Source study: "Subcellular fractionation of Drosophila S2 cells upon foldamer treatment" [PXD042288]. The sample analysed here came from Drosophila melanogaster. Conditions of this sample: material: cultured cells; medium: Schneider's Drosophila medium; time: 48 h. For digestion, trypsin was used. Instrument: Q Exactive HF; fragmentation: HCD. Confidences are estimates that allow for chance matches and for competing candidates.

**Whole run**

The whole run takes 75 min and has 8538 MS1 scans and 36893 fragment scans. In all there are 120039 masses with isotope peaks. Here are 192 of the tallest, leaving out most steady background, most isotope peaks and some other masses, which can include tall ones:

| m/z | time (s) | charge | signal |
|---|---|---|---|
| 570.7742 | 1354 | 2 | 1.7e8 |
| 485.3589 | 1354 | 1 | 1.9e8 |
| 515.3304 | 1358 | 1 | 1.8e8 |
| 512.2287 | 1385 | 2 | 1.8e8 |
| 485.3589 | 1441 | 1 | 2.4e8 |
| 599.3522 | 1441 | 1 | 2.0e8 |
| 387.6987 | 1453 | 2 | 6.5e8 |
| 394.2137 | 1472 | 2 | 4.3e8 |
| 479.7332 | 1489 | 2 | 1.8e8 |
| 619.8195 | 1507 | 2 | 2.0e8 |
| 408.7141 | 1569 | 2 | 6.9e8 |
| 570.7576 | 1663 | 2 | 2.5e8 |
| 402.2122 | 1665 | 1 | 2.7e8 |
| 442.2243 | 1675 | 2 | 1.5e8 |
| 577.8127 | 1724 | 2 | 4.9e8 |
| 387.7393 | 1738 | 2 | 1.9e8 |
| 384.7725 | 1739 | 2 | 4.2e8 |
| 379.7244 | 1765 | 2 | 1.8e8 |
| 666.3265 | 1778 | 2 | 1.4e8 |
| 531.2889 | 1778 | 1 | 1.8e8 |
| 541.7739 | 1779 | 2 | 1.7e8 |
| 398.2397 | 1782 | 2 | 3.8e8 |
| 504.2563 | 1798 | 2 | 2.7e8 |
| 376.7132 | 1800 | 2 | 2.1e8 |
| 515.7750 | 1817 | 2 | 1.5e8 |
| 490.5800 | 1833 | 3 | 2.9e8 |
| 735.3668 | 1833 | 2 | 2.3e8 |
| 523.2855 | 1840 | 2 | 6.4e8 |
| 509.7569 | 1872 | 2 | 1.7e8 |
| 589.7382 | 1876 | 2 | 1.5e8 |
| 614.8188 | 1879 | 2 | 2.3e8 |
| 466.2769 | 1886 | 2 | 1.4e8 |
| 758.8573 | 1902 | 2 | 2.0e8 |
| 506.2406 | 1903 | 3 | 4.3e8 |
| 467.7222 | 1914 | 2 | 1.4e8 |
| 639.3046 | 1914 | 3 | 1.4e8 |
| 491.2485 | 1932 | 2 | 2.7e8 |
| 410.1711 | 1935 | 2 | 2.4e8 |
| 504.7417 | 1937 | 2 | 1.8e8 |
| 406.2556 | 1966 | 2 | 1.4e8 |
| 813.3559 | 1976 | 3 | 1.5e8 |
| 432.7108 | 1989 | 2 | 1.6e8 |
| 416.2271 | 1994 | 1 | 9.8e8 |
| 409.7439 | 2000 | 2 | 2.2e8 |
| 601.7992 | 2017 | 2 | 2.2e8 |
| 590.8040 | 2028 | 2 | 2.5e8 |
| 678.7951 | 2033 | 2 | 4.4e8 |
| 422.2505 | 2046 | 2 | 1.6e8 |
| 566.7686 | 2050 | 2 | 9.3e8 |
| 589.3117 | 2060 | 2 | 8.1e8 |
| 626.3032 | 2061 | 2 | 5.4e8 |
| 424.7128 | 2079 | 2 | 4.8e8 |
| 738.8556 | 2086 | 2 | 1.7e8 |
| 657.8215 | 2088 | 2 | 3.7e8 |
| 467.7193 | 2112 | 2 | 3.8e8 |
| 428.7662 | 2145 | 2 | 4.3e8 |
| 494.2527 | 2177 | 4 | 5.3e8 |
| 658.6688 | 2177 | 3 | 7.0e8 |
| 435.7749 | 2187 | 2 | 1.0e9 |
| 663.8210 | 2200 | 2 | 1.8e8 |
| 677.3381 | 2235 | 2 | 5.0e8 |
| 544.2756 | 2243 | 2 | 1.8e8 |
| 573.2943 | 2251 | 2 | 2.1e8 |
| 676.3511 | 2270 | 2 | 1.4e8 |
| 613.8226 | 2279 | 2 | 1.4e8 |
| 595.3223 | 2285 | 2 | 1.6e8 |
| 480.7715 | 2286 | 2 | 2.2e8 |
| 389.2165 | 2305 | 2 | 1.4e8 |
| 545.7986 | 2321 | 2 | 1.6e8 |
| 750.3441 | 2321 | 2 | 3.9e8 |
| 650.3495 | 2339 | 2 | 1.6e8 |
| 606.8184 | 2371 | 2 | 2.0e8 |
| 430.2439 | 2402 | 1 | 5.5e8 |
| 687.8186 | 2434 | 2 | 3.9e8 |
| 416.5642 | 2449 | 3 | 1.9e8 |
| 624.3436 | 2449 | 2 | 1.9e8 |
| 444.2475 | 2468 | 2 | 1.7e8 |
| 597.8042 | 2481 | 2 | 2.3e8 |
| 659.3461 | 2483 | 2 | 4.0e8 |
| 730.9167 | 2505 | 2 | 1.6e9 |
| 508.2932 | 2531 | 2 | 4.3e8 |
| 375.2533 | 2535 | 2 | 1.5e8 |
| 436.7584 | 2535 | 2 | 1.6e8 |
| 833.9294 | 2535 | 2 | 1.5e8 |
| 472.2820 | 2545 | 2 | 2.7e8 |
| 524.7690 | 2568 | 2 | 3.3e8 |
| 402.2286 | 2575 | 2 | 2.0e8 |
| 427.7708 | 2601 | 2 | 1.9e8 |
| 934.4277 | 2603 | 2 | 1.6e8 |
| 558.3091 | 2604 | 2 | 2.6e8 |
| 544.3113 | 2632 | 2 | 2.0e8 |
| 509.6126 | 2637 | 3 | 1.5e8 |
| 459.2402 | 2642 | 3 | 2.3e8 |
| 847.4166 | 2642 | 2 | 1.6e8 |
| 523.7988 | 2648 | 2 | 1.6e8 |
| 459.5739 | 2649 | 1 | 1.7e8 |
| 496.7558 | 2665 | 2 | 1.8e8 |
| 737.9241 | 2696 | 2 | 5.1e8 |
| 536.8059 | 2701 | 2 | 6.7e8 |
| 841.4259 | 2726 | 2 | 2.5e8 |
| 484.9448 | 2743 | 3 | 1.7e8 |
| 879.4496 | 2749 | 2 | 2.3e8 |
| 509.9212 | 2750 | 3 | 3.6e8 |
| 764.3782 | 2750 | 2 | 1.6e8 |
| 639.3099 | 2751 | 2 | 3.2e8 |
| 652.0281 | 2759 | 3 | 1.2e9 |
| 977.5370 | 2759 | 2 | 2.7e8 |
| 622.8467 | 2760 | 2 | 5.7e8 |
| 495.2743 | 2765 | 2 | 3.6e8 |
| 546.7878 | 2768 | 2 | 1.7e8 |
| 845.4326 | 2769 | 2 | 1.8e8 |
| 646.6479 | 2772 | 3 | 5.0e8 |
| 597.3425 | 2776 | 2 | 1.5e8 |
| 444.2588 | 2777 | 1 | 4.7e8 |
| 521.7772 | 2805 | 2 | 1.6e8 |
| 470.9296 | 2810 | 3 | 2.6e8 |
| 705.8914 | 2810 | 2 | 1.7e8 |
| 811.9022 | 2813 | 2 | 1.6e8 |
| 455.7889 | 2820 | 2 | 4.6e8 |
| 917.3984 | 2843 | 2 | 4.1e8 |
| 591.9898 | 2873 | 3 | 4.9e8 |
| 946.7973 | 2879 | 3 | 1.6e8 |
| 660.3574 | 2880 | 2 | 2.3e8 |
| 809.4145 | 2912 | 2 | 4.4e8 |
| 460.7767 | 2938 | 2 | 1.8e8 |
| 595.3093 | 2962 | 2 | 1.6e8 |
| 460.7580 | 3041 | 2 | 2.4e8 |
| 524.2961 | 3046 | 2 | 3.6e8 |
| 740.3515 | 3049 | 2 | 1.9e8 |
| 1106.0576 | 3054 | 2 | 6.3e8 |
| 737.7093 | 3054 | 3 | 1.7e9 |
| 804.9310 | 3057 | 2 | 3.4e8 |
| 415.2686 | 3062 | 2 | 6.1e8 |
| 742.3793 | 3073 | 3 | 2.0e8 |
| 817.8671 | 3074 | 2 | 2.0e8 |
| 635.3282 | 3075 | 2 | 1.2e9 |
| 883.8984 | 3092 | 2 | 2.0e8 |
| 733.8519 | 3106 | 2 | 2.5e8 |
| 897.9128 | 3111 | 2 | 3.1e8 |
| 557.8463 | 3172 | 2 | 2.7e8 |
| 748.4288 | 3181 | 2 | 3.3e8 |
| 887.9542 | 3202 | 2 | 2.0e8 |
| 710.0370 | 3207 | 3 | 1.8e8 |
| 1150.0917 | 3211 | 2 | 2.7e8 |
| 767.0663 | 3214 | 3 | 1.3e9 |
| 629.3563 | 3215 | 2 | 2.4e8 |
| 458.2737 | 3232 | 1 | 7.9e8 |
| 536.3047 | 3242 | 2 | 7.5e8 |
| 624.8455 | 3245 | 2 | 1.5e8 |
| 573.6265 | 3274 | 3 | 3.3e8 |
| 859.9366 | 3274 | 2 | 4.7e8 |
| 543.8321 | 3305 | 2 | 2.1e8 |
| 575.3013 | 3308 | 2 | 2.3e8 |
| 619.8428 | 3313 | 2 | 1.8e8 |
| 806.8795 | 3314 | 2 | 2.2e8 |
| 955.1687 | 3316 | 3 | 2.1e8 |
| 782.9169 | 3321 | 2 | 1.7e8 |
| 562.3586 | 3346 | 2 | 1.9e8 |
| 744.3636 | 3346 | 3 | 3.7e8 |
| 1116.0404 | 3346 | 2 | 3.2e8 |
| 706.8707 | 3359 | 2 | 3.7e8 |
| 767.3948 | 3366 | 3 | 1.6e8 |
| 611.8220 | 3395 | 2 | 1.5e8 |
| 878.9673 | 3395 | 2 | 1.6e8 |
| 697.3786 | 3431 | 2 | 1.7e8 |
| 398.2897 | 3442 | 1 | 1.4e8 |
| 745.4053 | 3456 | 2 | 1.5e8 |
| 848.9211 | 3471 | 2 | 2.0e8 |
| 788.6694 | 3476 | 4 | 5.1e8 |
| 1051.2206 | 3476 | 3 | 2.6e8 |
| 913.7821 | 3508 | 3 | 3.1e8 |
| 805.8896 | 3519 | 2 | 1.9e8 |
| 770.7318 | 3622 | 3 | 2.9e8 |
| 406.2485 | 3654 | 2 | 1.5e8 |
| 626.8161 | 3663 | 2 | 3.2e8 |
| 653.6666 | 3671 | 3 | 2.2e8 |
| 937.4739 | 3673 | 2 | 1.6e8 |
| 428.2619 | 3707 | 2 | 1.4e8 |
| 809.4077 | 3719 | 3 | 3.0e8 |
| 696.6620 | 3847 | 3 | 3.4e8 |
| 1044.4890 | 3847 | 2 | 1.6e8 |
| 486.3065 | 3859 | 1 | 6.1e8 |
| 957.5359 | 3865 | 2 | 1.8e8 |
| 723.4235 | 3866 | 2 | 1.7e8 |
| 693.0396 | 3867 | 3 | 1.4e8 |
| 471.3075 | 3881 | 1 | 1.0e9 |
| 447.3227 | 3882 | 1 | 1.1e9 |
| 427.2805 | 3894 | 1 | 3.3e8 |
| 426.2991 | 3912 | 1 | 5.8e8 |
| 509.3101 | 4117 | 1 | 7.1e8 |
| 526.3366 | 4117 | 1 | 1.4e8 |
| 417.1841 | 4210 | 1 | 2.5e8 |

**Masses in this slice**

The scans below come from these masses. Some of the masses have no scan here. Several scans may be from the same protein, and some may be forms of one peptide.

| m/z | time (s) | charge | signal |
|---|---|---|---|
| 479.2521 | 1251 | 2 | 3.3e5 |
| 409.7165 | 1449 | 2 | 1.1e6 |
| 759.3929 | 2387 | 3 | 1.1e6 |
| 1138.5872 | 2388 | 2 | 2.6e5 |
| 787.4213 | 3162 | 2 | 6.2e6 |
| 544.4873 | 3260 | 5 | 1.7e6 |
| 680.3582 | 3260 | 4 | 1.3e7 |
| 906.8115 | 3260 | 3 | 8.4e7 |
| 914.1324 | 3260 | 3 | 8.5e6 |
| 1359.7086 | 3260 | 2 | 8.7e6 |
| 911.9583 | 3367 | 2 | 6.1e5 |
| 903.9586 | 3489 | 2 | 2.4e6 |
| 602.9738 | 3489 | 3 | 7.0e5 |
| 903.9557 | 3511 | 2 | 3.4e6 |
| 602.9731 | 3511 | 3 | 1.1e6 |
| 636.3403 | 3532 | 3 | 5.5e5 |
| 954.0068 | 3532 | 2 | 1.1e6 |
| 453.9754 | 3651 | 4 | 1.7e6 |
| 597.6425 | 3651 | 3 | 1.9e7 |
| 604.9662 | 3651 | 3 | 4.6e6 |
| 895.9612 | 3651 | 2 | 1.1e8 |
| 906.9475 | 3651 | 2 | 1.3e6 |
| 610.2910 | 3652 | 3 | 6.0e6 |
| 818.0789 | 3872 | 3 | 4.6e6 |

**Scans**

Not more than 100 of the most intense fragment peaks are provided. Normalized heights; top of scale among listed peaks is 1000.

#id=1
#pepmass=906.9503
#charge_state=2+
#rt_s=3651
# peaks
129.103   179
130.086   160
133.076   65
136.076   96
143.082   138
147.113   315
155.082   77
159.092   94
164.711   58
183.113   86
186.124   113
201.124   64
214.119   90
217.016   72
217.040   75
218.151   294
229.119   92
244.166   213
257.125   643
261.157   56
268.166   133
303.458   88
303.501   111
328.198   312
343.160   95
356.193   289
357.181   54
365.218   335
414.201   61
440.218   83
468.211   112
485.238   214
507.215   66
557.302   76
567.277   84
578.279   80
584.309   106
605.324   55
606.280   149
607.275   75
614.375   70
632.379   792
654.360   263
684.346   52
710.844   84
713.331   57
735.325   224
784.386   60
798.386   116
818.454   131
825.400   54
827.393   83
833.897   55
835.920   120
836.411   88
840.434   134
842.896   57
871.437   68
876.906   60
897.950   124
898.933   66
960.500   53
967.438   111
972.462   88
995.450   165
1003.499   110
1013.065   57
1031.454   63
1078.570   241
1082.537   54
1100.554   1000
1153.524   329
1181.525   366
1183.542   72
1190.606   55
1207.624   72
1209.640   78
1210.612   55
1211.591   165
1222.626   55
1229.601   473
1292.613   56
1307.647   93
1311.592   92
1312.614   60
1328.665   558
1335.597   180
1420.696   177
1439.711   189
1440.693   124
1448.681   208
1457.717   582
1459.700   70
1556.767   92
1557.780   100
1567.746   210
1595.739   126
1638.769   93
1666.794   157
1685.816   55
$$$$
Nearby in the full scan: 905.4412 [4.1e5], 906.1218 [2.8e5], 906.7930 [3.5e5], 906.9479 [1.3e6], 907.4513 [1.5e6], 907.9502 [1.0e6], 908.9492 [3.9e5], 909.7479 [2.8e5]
Call: AANVEVEPYWPGLFAK, carrying a sodium ion in place of a proton (+21.982 Da) at an undetermined site [90%]
From: Large ribosomal subunit protein P1 (RpLP1, P08570)
Annotation: 632.379 -> y_6, 257.125 -> b_3, 1457.717 -> y_12, 1328.665 -> y_11, 1229.601 -> y_10, 1181.525 -> b_10, 365.218 -> y_3, 1153.524 -> a_10, 147.113 -> y_1, 328.198 -> a_4, 218.151 -> y_2, 356.193 -> b_4, 1078.570 -> y_9, 735.325 -> b_7, 485.238 -> b_5, 1448.681 -> b_13, 1439.711 -> y_12-H2O, 1335.597 -> b_12, 129.103 -> y_1-H2O, 1420.696 -> a_13, 995.450 -> b_9, 1211.591 -> y_10-H2O, 130.086 -> y_1-NH3, 1666.794 -> b_15, 143.082 -> b_2, 268.166 -> internal PGL, 818.454 -> y_7, 1595.739 -> b_14, 897.950 -> p-H2O(2+), 1440.693 -> y_12-NH3, 835.920 -> y_14(2+), 186.124 -> internal NV-CO, 468.211 -> b_5-NH3, 584.309 -> b_6, 1557.780 -> y_13 M+1, 136.076 -> immonium Y, 343.160 -> internal NVE, 159.092 -> immonium W, 1556.767 -> y_13, 229.119 -> internal VE, 214.119 -> internal NV, 567.277 -> b_6-NH3, 827.393 -> y_14-NH3(2+), 155.082 -> internal PG, 871.437 -> y_15(2+), 201.124 -> y_2-NH3, 414.201 -> internal ANVE

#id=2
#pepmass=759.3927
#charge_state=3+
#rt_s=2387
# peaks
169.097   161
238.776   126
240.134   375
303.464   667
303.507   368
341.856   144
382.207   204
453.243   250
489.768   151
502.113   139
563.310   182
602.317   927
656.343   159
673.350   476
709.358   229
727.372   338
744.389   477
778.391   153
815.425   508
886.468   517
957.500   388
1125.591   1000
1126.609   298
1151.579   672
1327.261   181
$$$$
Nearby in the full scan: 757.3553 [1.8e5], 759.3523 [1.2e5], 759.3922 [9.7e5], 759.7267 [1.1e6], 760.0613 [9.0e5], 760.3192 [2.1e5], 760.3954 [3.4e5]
Call: NIGSGVGAAPAGGAAPAAAAAAPAAESK [90%]
From: Large ribosomal subunit protein P1 (RpLP1, P08570)
Annotation: 1125.591 -> y_13, 602.317 -> y_6, 1151.579 -> b_15, 886.468 -> y_10, 815.425 -> y_9, 744.389 -> y_8, 673.350 -> y_7, 957.500 -> y_11, 240.134 -> internal AAP, 727.372 -> b_9, 453.243 -> internal PAAAAA, 709.358 -> b_9-H2O, 382.207 -> internal PAAAA, 169.097 -> internal AP, 656.343 -> b_8

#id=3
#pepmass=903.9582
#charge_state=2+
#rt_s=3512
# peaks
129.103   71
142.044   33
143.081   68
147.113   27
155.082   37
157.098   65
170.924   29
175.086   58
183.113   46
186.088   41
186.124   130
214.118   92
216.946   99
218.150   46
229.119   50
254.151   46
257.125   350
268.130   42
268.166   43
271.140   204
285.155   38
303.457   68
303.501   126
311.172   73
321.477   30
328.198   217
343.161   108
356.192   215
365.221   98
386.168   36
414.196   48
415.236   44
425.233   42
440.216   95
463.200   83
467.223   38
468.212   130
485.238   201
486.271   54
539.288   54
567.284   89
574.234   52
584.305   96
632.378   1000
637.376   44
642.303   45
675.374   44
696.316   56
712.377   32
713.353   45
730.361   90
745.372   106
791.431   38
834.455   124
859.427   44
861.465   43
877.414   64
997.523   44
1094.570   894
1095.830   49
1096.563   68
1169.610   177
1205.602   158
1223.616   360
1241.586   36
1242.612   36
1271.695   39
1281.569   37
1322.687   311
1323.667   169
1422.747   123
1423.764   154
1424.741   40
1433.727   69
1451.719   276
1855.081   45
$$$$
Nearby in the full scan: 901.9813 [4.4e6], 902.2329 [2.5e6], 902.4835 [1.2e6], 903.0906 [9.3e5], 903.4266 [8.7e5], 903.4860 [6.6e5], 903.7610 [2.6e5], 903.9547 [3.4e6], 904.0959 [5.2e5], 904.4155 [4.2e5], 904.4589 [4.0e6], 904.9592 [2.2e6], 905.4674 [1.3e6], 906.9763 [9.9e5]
Against scan 1, this peptide measures about 5.98 Da lighter. The peaks in common include scan 1's b_3, b_4, b_5, b_6, y_1, y_2, y_3 and y_6. Moved by the same mass: scan 1's y_10 to 1223.616, y_11 to 1322.687, y_12 to 1451.719.
Call: AANVEVEPYW[Oxidation]PGLFAK [90%]
From: Large ribosomal subunit protein P1 (RpLP1, P08570)
Annotation: 632.378 -> y_6, 1094.570 -> y_9, 1223.616 -> y_10, 257.125 -> b_3, 1322.687 -> y_11, 1451.719 -> y_12, 328.198 -> a_4, 356.192 -> b_4, 485.238 -> b_5, 1205.602 -> y_10-H2O, 186.124 -> internal NV-CO, 468.212 -> b_5-NH3, 834.455 -> y_7, 343.161 -> internal NVE, 365.221 -> y_3, 584.305 -> b_6, 214.118 -> internal NV, 730.361 -> internal PYW[Oxidation]PGL, 567.284 -> b_6-NH3, 463.200 -> internal PYW[Oxidation], 129.103 -> y_1-H2O, 1433.727 -> y_12-H2O, 143.081 -> b_2, 696.316 -> b_7-NH3, 486.271 -> internal PGLFA, 229.119 -> internal VE, 218.150 -> y_2, 713.353 -> b_7, 859.427 -> y_15-H2O(2+), 997.523 -> y_8, 415.236 -> internal PGLF, 268.166 -> internal PGL, 186.088 -> internal AN, 285.155 -> internal ANV, 467.223 -> b_5-H2O, 155.082 -> internal PG, 147.113 -> y_1

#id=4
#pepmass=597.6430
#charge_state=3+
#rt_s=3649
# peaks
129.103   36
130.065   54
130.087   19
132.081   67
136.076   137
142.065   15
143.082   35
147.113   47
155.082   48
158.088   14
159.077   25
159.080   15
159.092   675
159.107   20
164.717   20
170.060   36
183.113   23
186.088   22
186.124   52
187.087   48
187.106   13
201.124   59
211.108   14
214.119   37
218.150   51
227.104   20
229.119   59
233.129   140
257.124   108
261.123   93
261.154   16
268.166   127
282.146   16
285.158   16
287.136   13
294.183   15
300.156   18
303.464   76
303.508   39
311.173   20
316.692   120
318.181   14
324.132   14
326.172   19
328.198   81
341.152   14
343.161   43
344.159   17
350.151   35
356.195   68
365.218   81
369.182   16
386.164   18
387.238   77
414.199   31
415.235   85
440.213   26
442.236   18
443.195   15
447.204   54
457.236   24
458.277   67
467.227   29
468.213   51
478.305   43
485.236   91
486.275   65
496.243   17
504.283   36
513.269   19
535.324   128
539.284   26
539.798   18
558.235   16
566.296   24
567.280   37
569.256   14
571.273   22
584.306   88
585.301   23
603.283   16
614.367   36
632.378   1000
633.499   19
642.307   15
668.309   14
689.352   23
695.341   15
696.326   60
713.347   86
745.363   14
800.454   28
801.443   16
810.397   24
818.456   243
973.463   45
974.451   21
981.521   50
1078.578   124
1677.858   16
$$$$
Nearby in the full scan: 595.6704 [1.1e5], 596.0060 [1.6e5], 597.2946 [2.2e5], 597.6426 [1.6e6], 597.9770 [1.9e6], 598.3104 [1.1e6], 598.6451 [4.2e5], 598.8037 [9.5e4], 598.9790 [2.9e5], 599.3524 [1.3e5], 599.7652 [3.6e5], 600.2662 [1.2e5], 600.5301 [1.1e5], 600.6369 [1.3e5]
Compared with scan 3, this peptide measures about 15.99 Da lighter. Shared peaks include that scan's b_4, b_5, b_6, b_7, y_1, y_2, y_3 and y_6. Shifted by that mass: that scan's y_7 to 818.456, y_8 to 981.521, y_9 to 1078.578.
Call: AANVEVEPYWPGLFAK [99%]
From: Large ribosomal subunit protein P1 (RpLP1, P08570)
Annotation: 632.378 -> y_6, 159.092 -> immonium W, 818.456 -> y_7, 233.129 -> internal PY-CO, 136.076 -> immonium Y, 535.324 -> y_5, 268.166 -> y_5(2+), 1078.578 -> y_9, 316.692 -> y_6(2+), 257.124 -> b_3, 261.123 -> internal PY, 485.236 -> b_5, 584.306 -> b_6, 713.347 -> b_7, 415.235 -> internal PGLF, 365.218 -> y_3, 328.198 -> a_4, 356.195 -> b_4, 486.275 -> internal PGLFA, 696.326 -> b_7-NH3, 201.124 -> y_2-NH3, 229.119 -> internal VE, 447.204 -> internal PYW, 186.124 -> internal NV-CO, 468.213 -> b_5-NH3, 218.150 -> y_2, 981.521 -> y_8, 155.082 -> internal PG, 147.113 -> y_1, 973.463 -> b_9, 478.305 -> y_4, 343.161 -> internal NVE, 567.280 -> b_6-NH3, 214.119 -> internal NV, 129.103 -> y_1-H2O, 143.082 -> b_2, 350.151 -> internal YW, 414.199 -> internal ANVE, 467.227 -> b_5-H2O, 566.296 -> b_6-H2O, 810.397 -> b_8, 183.113 -> y_3(2+), 186.088 -> internal AN, 227.104 -> internal EP, 130.087 -> y_1-NH3, 326.172 -> internal VEP, 285.158 -> internal ANV, 695.341 -> b_7-H2O, 318.181 -> internal GLF, 211.108 -> internal VE-H2O

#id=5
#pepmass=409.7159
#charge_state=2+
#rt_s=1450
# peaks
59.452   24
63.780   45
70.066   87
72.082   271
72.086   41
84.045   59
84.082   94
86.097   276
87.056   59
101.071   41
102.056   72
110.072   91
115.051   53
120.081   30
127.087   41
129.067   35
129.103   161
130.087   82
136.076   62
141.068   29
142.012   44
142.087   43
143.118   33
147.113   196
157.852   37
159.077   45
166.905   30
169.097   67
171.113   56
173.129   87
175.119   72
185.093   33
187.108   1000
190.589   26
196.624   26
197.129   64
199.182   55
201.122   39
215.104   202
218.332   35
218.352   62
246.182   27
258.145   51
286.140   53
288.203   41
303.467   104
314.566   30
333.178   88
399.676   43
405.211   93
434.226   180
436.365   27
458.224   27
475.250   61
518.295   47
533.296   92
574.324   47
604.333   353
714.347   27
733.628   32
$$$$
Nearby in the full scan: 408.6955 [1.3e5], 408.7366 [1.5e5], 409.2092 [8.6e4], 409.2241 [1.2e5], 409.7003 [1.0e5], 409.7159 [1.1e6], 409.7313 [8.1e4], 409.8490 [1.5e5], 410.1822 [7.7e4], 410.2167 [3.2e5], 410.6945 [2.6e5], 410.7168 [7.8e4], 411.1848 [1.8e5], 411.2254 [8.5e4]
Call: DVAVTGEK [99%]
From: Large ribosomal subunit protein P1 (RpLP1, P08570)
Annotation: 187.108 -> a_2, 604.333 -> y_6, 72.082 -> immonium V, 215.104 -> b_2, 147.113 -> y_1, 434.226 -> y_4, 129.103 -> y_1-H2O, 84.082 -> immonium K-NH3, 533.296 -> y_5, 333.178 -> y_3, 173.129 -> internal VT-CO, 130.087 -> y_1-NH3, 102.056 -> immonium E, 84.045 -> immonium E-H2O, 171.113 -> internal VA, 286.140 -> b_3, 258.145 -> a_3, 159.077 -> internal TG, 201.122 -> internal VT, 143.118 -> internal VA-CO, 141.068 -> internal TG-H2O

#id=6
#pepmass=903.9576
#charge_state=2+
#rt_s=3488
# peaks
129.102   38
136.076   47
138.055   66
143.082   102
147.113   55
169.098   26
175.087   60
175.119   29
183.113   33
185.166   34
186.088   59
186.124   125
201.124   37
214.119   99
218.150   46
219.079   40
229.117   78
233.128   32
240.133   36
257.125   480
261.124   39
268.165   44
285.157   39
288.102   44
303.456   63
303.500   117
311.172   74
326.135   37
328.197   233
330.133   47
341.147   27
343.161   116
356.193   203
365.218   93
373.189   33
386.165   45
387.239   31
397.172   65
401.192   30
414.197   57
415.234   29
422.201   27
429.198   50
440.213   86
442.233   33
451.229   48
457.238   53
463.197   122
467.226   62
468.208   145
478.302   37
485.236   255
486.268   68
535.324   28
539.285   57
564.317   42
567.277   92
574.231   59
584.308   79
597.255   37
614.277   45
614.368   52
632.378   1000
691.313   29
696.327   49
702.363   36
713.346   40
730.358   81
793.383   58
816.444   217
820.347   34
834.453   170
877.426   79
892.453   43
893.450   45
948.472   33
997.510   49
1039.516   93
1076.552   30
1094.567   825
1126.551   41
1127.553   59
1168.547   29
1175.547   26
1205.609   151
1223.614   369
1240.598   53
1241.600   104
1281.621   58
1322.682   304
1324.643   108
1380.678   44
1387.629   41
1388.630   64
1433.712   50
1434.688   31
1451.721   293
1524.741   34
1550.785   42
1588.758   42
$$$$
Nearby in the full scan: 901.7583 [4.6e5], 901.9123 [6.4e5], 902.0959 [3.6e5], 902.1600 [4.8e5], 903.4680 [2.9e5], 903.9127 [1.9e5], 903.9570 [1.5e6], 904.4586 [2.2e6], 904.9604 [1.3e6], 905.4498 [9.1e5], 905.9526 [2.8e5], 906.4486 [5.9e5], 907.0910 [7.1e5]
The same precursor as scan 3 and at about the same time. Shared peaks include scan 3's y_3, y_6, y_7, y_8, y_9, y_10, y_11 and y_12.
Call: AANVEVEPYW[Oxidation]PGLFAK [90%]
From: Large ribosomal subunit protein P1 (RpLP1, P08570)
Annotation: 632.378 -> y_6, 1094.567 -> y_9, 257.125 -> b_3, 1223.614 -> y_10, 1322.682 -> y_11, 1451.721 -> y_12, 485.236 -> b_5, 328.197 -> a_4, 356.193 -> b_4, 834.453 -> y_7, 1205.609 -> y_10-H2O, 468.208 -> b_5-NH3, 186.124 -> internal NV-CO, 463.197 -> internal PYW[Oxidation], 343.161 -> internal NVE, 143.082 -> b_2, 214.119 -> internal NV, 365.218 -> y_3, 567.277 -> b_6-NH3, 730.358 -> internal PYW[Oxidation]PGL, 584.308 -> b_6, 229.117 -> internal VE, 486.268 -> internal PGLFA, 467.226 -> b_5-H2O, 186.088 -> internal AN, 414.197 -> internal ANVE, 147.113 -> y_1, 457.238 -> a_5, 1433.712 -> y_12-H2O, 997.510 -> y_8, 696.327 -> b_7-NH3, 136.076 -> immonium Y, 218.150 -> y_2, 268.165 -> internal PGL, 1550.785 -> y_13, 713.346 -> b_7, 261.124 -> internal PY, 285.157 -> internal ANV, 129.102 -> y_1-H2O, 201.124 -> y_2-NH3, 478.302 -> y_4, 442.233 -> internal NVEV, 233.128 -> internal PY-CO, 1434.688 -> y_12-NH3, 415.234 -> internal PGLF, 535.324 -> y_5, 1175.547 -> b_10

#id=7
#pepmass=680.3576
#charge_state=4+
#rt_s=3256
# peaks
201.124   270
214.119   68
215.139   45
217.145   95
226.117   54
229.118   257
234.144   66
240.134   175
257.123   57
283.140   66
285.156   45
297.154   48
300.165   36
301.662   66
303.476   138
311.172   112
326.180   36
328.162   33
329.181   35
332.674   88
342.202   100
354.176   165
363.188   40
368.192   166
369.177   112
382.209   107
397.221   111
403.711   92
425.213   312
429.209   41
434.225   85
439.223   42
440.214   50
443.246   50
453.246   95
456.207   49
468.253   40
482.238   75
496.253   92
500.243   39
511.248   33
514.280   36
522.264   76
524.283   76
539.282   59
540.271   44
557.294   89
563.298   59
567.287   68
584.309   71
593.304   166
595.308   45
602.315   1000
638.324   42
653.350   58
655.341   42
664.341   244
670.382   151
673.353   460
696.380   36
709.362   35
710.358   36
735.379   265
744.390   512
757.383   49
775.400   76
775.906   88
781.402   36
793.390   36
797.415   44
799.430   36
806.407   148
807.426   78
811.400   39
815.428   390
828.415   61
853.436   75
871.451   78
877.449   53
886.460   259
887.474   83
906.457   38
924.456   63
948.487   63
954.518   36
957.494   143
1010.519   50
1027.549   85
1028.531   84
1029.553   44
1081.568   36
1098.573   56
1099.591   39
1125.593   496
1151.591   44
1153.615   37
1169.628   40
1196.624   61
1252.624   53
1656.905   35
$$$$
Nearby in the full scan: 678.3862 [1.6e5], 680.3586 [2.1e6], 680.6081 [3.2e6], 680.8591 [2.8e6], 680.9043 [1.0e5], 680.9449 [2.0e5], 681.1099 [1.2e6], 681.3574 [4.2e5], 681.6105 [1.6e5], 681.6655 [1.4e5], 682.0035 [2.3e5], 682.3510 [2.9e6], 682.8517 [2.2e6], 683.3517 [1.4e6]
Compared with scan 2, the neutral mass is about 442.25 Da heavier. The peaks in common include scan 2's y_6, y_7, y_8, y_9, y_10, y_11 and y_13. Shifted by that mass: that scan's b_8 to 1098.573 (b_12 here), b_9 to 1169.628 (b_13 here).
Call: DLITNIGSGVGAAPAGGAAPAAAAAAPAAESK [99%]
From: Large ribosomal subunit protein P1 (RpLP1, P08570)
Annotation: 602.315 -> y_6, 744.390 -> y_8, 1125.593 -> y_13, 673.353 -> y_7, 815.428 -> y_9, 425.213 -> internal PAGGAA, 201.124 -> a_2, 886.460 -> y_10, 229.118 -> b_2, 240.134 -> internal AAP, 354.176 -> internal PAGGA, 670.382 -> b_6, 957.494 -> y_11, 311.172 -> internal AAPA, 369.177 -> internal PAAE, 382.209 -> internal PAAAA, 342.202 -> b_3, 453.246 -> internal PAAAAA, 557.294 -> b_5, 775.906 -> y_19(2+) M+1, 434.225 -> y_4, 1027.549 -> b_11, 1028.531 -> y_12, 871.451 -> b_9, 775.400 -> y_19(2+), 853.436 -> b_9-H2O, 584.309 -> y_6-H2O, 214.119 -> internal GVG, 234.144 -> y_2, 283.140 -> internal PAGG, 301.662 -> y_6(2+), 1196.624 -> y_14, 539.282 -> b_5-H2O, 563.298 -> y_13(2+), 653.350 -> b_6-NH3, 257.123 -> internal AGGA, 1098.573 -> b_12, 226.117 -> internal PAG, 443.246 -> b_4, 1010.519 -> b_11-NH3, 456.207 -> internal PAAES, 297.154 -> internal GAAP, 215.139 -> internal IT, 285.156 -> internal NIG, 1151.591 -> b_13-H2O, 797.415 -> b_8-NH3, 540.271 -> b_5-NH3, 655.341 -> y_7-H2O, 363.188 -> y_3, 1169.628 -> b_13, 1081.568 -> y_27(2+), 329.181 -> internal ITN

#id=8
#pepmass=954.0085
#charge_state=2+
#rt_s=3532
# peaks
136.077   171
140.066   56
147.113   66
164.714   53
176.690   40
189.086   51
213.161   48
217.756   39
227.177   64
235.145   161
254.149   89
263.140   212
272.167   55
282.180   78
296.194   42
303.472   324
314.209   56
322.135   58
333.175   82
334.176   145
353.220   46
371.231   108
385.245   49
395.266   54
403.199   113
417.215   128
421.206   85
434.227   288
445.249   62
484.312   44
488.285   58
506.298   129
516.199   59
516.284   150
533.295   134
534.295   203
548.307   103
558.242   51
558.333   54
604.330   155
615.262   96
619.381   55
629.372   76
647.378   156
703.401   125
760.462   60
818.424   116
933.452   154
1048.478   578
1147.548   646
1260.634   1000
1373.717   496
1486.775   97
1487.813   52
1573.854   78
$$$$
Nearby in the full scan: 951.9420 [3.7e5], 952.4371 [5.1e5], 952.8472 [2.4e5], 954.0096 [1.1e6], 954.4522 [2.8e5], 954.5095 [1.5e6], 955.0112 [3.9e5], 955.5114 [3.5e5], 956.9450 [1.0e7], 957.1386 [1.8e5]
Against scan 5, the neutral mass is about 1088.59 Da heavier. The peaks in common include that scan's y_1, y_3, y_4, y_5 and y_6.
Call: VYASLILVDDDVAVTGEK [99%]
From: Large ribosomal subunit protein P1 (RpLP1, P08570)
Annotation: 1260.634 -> y_12, 1147.548 -> y_11, 1048.478 -> y_10, 1373.717 -> y_13, 434.227 -> y_4, 263.140 -> b_2, 534.295 -> b_5, 136.077 -> immonium Y, 235.145 -> a_2, 647.378 -> b_6, 604.330 -> y_6, 933.452 -> y_9, 516.284 -> b_5-H2O, 334.176 -> b_3, 533.295 -> y_5, 506.298 -> a_5, 703.401 -> y_7, 818.424 -> y_8, 403.199 -> b_4-H2O, 371.231 -> internal VAVT, 421.206 -> b_4, 333.175 -> y_3, 1573.854 -> y_15, 629.372 -> b_6-H2O, 147.113 -> y_1, 227.177 -> internal LI, 760.462 -> b_7, 314.209 -> internal SLI, 619.381 -> a_6, 385.245 -> internal ASLI, 213.161 -> internal LV

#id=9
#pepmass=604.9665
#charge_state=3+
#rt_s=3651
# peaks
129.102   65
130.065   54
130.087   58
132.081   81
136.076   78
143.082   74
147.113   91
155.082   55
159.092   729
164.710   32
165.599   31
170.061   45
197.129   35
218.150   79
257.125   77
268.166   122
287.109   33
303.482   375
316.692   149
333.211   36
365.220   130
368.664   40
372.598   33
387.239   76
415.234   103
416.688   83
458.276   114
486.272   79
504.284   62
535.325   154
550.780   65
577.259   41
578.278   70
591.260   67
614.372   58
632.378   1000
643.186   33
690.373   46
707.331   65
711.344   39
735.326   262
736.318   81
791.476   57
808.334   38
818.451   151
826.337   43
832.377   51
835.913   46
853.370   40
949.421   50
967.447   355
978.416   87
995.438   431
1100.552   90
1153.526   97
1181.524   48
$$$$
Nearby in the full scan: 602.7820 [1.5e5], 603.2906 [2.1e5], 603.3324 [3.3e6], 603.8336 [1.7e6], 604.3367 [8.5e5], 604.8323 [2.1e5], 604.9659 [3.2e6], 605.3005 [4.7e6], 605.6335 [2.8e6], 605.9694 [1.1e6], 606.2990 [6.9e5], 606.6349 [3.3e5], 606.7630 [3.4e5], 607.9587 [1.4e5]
The same neutral mass as scan 1, in a different charge state and at about the same time. A modification may sit on another residue here, which would move the fragments between the two sites. The peaks in common include scan 1's b_9, b_10, y_1, y_2, y_3, y_6, y_7 and y_14(2+).
Call: AANVEVEPYWPGLFAK + a sodium ion in place of a proton (+21.982 Da) (site open) [90%]
From: Large ribosomal subunit protein P1 (RpLP1, P08570)
Annotation: 632.378 -> y_6, 159.092 -> immonium W, 995.438 -> b_9, 967.447 -> a_9, 735.326 -> b_7, 535.325 -> y_5, 818.451 -> y_7, 316.692 -> y_6(2+), 365.220 -> y_3, 268.166 -> y_5(2+), 415.234 -> internal PGLF, 1153.526 -> a_10, 147.113 -> y_1, 978.416 -> b_9-NH3, 486.272 -> internal PGLFA, 218.150 -> y_2, 136.076 -> immonium Y, 257.125 -> b_3, 143.082 -> b_2, 707.331 -> a_7, 129.102 -> y_1-H2O, 130.087 -> y_1-NH3, 155.082 -> internal PG, 832.377 -> b_8, 1181.524 -> b_10, 835.913 -> y_14(2+)

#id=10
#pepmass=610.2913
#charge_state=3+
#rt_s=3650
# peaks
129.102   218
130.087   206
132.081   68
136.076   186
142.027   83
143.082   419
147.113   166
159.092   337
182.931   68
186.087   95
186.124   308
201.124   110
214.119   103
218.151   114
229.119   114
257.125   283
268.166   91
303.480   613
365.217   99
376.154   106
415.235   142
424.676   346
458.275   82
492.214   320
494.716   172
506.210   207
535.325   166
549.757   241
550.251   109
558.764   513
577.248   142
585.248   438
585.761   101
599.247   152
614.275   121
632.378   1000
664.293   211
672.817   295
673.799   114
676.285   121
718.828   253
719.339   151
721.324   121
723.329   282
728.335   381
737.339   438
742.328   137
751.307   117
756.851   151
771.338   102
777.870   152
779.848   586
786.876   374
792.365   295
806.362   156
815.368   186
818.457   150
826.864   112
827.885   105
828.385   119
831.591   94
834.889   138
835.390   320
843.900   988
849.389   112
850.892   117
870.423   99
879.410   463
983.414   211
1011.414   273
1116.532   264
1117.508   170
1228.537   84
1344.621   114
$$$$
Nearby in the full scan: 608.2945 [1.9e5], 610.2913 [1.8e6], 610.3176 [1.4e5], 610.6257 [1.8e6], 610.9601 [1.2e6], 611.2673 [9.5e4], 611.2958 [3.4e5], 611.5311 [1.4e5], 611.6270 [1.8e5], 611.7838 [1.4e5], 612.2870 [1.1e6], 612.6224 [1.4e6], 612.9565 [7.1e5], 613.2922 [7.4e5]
Call: unidentified

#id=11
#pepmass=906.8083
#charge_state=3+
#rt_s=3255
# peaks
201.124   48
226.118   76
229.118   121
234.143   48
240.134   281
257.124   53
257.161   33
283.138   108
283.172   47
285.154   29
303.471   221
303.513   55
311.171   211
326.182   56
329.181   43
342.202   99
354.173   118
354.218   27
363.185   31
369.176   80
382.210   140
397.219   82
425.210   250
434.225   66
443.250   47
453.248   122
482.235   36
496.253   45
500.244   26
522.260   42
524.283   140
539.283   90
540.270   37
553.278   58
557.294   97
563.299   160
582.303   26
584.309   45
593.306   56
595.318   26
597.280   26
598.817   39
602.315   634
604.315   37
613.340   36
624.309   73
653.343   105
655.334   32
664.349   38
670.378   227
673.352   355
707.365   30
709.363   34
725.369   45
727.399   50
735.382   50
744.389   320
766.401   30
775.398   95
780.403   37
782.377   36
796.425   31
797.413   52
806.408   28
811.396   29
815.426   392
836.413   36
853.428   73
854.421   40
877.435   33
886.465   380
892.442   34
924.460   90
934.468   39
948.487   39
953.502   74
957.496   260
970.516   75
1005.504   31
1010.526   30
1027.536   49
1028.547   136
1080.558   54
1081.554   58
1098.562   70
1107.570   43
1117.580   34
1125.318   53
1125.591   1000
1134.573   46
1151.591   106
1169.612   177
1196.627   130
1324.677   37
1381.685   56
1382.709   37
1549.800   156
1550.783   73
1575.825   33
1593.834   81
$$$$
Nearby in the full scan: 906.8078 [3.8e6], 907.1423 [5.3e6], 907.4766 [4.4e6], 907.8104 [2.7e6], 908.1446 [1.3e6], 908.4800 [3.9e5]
The same neutral mass as scan 7, in a different charge state and at about the same time. Shared peaks include that scan's y_10, y_11, y_12, y_13, y_13(2+), y_14, y_19(2+) and y_27(2+).
Call: DLITNIGSGVGAAPAGGAAPAAAAAAPAAESK [99%]
From: Large ribosomal subunit protein P1 (RpLP1, P08570)
Annotation: 1125.591 -> y_13, 602.315 -> y_6, 815.426 -> y_9, 886.465 -> y_10, 673.352 -> y_7, 744.389 -> y_8, 240.134 -> internal AAP, 957.496 -> y_11, 670.378 -> b_6, 311.171 -> internal AAPA, 1169.612 -> b_13, 563.299 -> y_13(2+), 1549.800 -> y_19, 382.210 -> internal PAAAA, 1028.547 -> y_12, 1196.627 -> y_14, 453.248 -> internal PAAAAA, 229.118 -> b_2, 283.138 -> internal PAGG, 1151.591 -> b_13-H2O, 653.343 -> b_6-NH3, 342.202 -> b_3, 557.294 -> b_5, 775.398 -> y_19(2+), 539.283 -> b_5-H2O, 1593.834 -> b_19, 369.176 -> internal PAAE, 226.118 -> internal PAG, 970.516 -> b_10, 953.502 -> b_10-NH3, 434.225 -> y_4, 1081.554 -> y_27(2+), 1080.558 -> b_12-H2O, 257.124 -> internal AGGA, 797.413 -> b_8-NH3, 727.399 -> b_7, 1027.536 -> b_11, 201.124 -> a_2, 234.143 -> y_2, 443.250 -> b_4, 584.309 -> y_6-H2O, 1107.570 -> y_13-H2O, 329.181 -> internal ITN, 854.421 -> b_9-NH3, 598.817 -> y_14(2+), 1324.677 -> y_16, 540.270 -> b_5-NH3, 1575.825 -> b_19-H2O, 655.334 -> y_7-H2O, 363.185 -> y_3, 796.425 -> b_8-H2O, 1010.526 -> b_11-NH3, 766.401 -> y_19-H2O(2+), 285.154 -> internal NIG

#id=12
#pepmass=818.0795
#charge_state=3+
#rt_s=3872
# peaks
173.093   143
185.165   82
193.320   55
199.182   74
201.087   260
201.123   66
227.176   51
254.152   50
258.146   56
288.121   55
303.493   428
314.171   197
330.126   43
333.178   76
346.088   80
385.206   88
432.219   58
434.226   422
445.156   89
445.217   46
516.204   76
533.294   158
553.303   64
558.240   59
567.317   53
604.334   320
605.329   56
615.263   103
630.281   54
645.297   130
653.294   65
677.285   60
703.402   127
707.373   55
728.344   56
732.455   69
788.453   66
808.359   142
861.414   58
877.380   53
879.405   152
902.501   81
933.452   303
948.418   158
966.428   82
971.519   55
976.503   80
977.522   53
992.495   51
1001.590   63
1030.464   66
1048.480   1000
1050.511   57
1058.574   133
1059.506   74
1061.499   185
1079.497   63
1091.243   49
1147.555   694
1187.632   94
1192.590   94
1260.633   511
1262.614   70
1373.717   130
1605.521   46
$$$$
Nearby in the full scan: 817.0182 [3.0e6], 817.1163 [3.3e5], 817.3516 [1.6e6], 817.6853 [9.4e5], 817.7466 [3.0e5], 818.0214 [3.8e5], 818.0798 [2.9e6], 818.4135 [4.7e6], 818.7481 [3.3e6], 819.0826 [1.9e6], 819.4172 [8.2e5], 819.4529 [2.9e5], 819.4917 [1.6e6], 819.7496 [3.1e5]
Relative to scan 8, the neutral mass is about 545.21 Da heavier. Shared peaks include scan 8's y_5, y_6, y_7, y_9, y_10, y_11, y_12 and y_13. Shifted by that mass: scan 8's b_2 to 808.359 (b_7 here), b_3 to 879.405 (b_8 here), b_4 to 966.428 (b_9 here), b_5 to 1079.497 (b_10 here), b_6 to 1192.590 (b_11 here).
Call: AELAC[+58.0055]VYASLILVDDDVAVTGEK [90%]
From: Large ribosomal subunit protein P1 (RpLP1, P08570)
Annotation: 1048.480 -> y_10, 1147.555 -> y_11, 1260.633 -> y_12, 434.226 -> y_4, 604.334 -> y_6, 933.452 -> y_9, 201.087 -> b_2, 314.171 -> b_3, 1061.499 -> b_10-H2O, 533.294 -> y_5, 948.418 -> b_9-H2O, 879.405 -> b_8, 173.093 -> a_2, 808.359 -> b_7, 645.297 -> b_6, 1373.717 -> y_13, 703.402 -> y_7, 1192.590 -> b_11, 445.156 -> internal VDDD, 385.206 -> b_4, 966.428 -> b_9, 346.088 -> internal DDD, 333.178 -> y_3, 199.182 -> internal LI-CO, 1030.464 -> y_10-H2O, 201.123 -> internal SL, 1079.497 -> b_10, 258.146 -> y_2-H2O, 288.121 -> internal TGE, 227.176 -> internal LI

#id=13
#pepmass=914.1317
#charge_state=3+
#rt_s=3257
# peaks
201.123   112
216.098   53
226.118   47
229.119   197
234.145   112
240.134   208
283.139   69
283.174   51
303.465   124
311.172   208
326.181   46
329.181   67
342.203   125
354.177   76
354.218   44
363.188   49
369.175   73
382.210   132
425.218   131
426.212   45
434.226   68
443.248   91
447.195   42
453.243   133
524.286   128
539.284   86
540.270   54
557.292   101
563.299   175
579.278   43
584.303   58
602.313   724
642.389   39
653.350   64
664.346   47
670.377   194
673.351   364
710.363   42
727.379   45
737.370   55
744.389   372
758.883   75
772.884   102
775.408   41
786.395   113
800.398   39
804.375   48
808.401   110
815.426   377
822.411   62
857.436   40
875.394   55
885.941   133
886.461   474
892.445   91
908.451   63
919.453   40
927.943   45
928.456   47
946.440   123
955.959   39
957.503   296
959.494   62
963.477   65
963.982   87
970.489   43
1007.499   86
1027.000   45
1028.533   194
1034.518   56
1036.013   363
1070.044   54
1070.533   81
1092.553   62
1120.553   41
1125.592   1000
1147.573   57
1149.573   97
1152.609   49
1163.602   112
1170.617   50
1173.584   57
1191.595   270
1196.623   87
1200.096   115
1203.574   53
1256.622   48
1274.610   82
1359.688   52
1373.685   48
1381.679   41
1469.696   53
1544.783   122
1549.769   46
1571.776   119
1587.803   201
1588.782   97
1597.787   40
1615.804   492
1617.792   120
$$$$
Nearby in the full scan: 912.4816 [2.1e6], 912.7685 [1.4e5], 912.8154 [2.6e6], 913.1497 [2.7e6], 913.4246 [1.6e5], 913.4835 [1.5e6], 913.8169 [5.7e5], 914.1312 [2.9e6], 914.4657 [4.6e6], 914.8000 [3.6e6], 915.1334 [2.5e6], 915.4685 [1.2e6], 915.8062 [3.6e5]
Call: no confident match

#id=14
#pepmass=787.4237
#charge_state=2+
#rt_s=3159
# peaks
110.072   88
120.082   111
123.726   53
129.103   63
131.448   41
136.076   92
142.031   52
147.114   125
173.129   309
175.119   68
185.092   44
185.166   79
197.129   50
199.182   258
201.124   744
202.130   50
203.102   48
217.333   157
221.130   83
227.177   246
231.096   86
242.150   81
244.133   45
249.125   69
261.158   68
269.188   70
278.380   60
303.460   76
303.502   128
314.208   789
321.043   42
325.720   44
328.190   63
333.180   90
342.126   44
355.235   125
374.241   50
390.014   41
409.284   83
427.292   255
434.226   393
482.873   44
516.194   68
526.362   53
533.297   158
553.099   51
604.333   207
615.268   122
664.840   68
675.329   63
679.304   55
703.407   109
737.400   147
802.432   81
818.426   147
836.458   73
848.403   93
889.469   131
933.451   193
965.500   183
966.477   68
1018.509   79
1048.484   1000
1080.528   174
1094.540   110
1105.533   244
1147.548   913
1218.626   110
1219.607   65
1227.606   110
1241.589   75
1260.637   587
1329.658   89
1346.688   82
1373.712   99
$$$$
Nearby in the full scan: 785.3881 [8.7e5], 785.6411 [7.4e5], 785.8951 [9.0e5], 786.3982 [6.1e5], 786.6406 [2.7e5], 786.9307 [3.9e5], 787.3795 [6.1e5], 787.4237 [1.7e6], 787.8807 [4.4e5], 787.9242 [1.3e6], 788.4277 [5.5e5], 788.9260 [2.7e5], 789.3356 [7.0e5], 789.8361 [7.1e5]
Relative to scan 8, this peptide measures about 333.17 Da lighter. Recurring here: that scan's y_6, y_7, y_8, y_9, y_10, y_11, y_12 and y_13. Moved by the same mass: that scan's b_5 to 201.124 (b_2 here), b_6 to 314.208 (b_3 here), b_7 to 427.292 (b_4 here).
Call: SLILVDDDVAVTGEK [99%]
From: Large ribosomal subunit protein P1 (RpLP1, P08570)
Annotation: 1048.484 -> y_10, 1147.548 -> y_11, 314.208 -> b_3, 201.124 -> b_2, 1260.637 -> y_12, 434.226 -> y_4, 173.129 -> a_2, 199.182 -> internal LI-CO, 427.292 -> b_4, 227.177 -> internal LI, 604.333 -> y_6, 933.451 -> y_9, 533.297 -> y_5, 818.426 -> y_8, 147.114 -> y_1, 703.407 -> y_7, 1373.712 -> y_13, 333.180 -> y_3, 409.284 -> b_4-H2O, 328.190 -> internal LVD, 129.103 -> y_1-H2O, 526.362 -> b_5, 202.130 -> b_2 M+1

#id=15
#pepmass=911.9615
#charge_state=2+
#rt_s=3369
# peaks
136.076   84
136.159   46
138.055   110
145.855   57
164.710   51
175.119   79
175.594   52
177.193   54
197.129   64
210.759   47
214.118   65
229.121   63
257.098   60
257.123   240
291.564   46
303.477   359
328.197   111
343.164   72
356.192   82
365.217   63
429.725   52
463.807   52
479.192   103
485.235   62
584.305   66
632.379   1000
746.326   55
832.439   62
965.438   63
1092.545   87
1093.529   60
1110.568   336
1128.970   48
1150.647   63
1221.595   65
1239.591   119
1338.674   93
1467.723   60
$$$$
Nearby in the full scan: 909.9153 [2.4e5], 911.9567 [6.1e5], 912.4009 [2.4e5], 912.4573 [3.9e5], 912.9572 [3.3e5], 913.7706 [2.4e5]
Call: AANVEVEPYW[Dioxidation]PGLFAK [40%]
From: Large ribosomal subunit protein P1 (RpLP1, P08570), if the peptide is right
Annotation: 632.379 -> y_6, 1110.568 -> y_9, 257.123 -> b_3, 1239.591 -> y_10, 328.197 -> a_4, 479.192 -> internal PYW[Dioxidation], 1338.674 -> y_11, 136.076 -> immonium Y, 356.192 -> b_4, 343.164 -> internal NVE, 584.305 -> b_6, 1221.595 -> y_10-H2O, 214.118 -> internal NV, 365.217 -> y_3, 485.235 -> b_5, 1093.529 -> y_9-NH3, 1467.723 -> y_12

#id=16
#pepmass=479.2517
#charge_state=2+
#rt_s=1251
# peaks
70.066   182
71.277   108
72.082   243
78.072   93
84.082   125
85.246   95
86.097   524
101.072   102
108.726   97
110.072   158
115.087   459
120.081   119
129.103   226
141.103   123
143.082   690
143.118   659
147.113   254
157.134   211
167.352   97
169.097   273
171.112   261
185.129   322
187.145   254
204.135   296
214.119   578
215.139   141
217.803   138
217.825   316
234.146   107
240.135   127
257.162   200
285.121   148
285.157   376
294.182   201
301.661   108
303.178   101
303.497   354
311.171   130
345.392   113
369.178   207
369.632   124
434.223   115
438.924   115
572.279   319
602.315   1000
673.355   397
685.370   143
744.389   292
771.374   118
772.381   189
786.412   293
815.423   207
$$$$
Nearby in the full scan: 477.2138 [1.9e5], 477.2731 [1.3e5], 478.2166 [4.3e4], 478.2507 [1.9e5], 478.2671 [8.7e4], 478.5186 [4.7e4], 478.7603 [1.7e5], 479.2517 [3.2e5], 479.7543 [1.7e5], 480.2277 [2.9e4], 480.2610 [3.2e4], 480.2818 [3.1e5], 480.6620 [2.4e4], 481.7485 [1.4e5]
Compared with scan 2, this peptide measures about 1318.67 Da lighter. Recurring here: scan 2's y_6, y_7, y_8 and y_9.
Call: AAAAAPAAESK [99%]
From: Large ribosomal subunit protein P1 (RpLP1, P08570)
Annotation: 602.315 -> y_6, 143.082 -> b_2, 214.119 -> b_3, 115.087 -> a_2, 673.355 -> y_7, 285.157 -> b_4, 744.389 -> y_8, 147.113 -> y_1, 129.103 -> y_1-H2O, 369.178 -> internal PAAE, 815.423 -> y_9, 257.162 -> a_4, 70.066 -> immonium P, 311.171 -> internal AAAP, 240.135 -> internal AAP, 84.082 -> immonium K-NH3, 434.223 -> y_4, 301.661 -> y_6(2+), 234.146 -> y_2

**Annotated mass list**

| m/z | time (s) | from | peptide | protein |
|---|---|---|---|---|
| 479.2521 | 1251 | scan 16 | AAAAAPAAESK | RpLP1 |
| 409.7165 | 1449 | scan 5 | DVAVTGEK | RpLP1 |
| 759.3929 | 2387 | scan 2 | NIGSGVGAAPAGGAAPAAAAAAPAAESK | RpLP1 |
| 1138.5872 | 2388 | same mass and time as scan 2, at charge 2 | NIGSGVGAAPAGGAAPAAAAAAPAAESK | RpLP1 |
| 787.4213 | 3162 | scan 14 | SLILVDDDVAVTGEK | RpLP1 |
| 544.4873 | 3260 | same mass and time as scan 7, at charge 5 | DLITNIGSGVGAAPAGGAAPAAAAAAPAAESK | RpLP1 |
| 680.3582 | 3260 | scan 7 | DLITNIGSGVGAAPAGGAAPAAAAAAPAAESK | RpLP1 |
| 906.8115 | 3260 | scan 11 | DLITNIGSGVGAAPAGGAAPAAAAAAPAAESK | RpLP1 |
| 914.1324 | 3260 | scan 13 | unknown | - |
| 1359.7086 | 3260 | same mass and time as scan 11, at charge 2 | DLITNIGSGVGAAPAGGAAPAAAAAAPAAESK | RpLP1 |
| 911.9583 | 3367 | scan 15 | AANVEVEPYW[Dioxidation]PGLFAK (only a guess) | RpLP1, if the peptide is right |
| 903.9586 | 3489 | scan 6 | AANVEVEPYW[Oxidation]PGLFAK | RpLP1 |
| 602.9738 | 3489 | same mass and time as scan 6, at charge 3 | AANVEVEPYW[Oxidation]PGLFAK | RpLP1 |
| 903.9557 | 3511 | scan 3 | AANVEVEPYW[Oxidation]PGLFAK | RpLP1 |
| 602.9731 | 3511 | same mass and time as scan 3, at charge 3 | AANVEVEPYW[Oxidation]PGLFAK | RpLP1 |
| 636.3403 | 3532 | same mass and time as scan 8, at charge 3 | VYASLILVDDDVAVTGEK | RpLP1 |
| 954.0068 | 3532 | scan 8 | VYASLILVDDDVAVTGEK | RpLP1 |
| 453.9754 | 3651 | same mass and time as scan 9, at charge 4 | AANVEVEPYWPGLFAK plus a sodium ion in place of a proton (+21.982 Da), site not determined | RpLP1 |
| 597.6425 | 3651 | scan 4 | AANVEVEPYWPGLFAK | RpLP1 |
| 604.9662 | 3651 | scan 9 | AANVEVEPYWPGLFAK + a sodium ion in place of a proton (+21.982 Da) (site open) | RpLP1 |
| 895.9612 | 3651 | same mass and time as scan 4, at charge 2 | AANVEVEPYWPGLFAK | RpLP1 |
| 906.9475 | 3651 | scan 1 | AANVEVEPYWPGLFAK with a sodium ion in place of a proton (+21.982 Da); the site is not settled | RpLP1 |
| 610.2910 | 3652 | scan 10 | unknown | - |
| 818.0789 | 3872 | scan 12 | AELAC[+58.0055]VYASLILVDDDVAVTGEK | RpLP1 |

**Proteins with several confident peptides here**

- Scans 1, 2, 3, 4, 5, 6, 7, 8, 9, 11, 12, 14 and 16: 8 peptides of Large ribosomal subunit protein P1 (RpLP1, P08570). These scans cover residues 5-27, 34-49 and 58-89 of its 112 residues. Scan 15 may belong here too.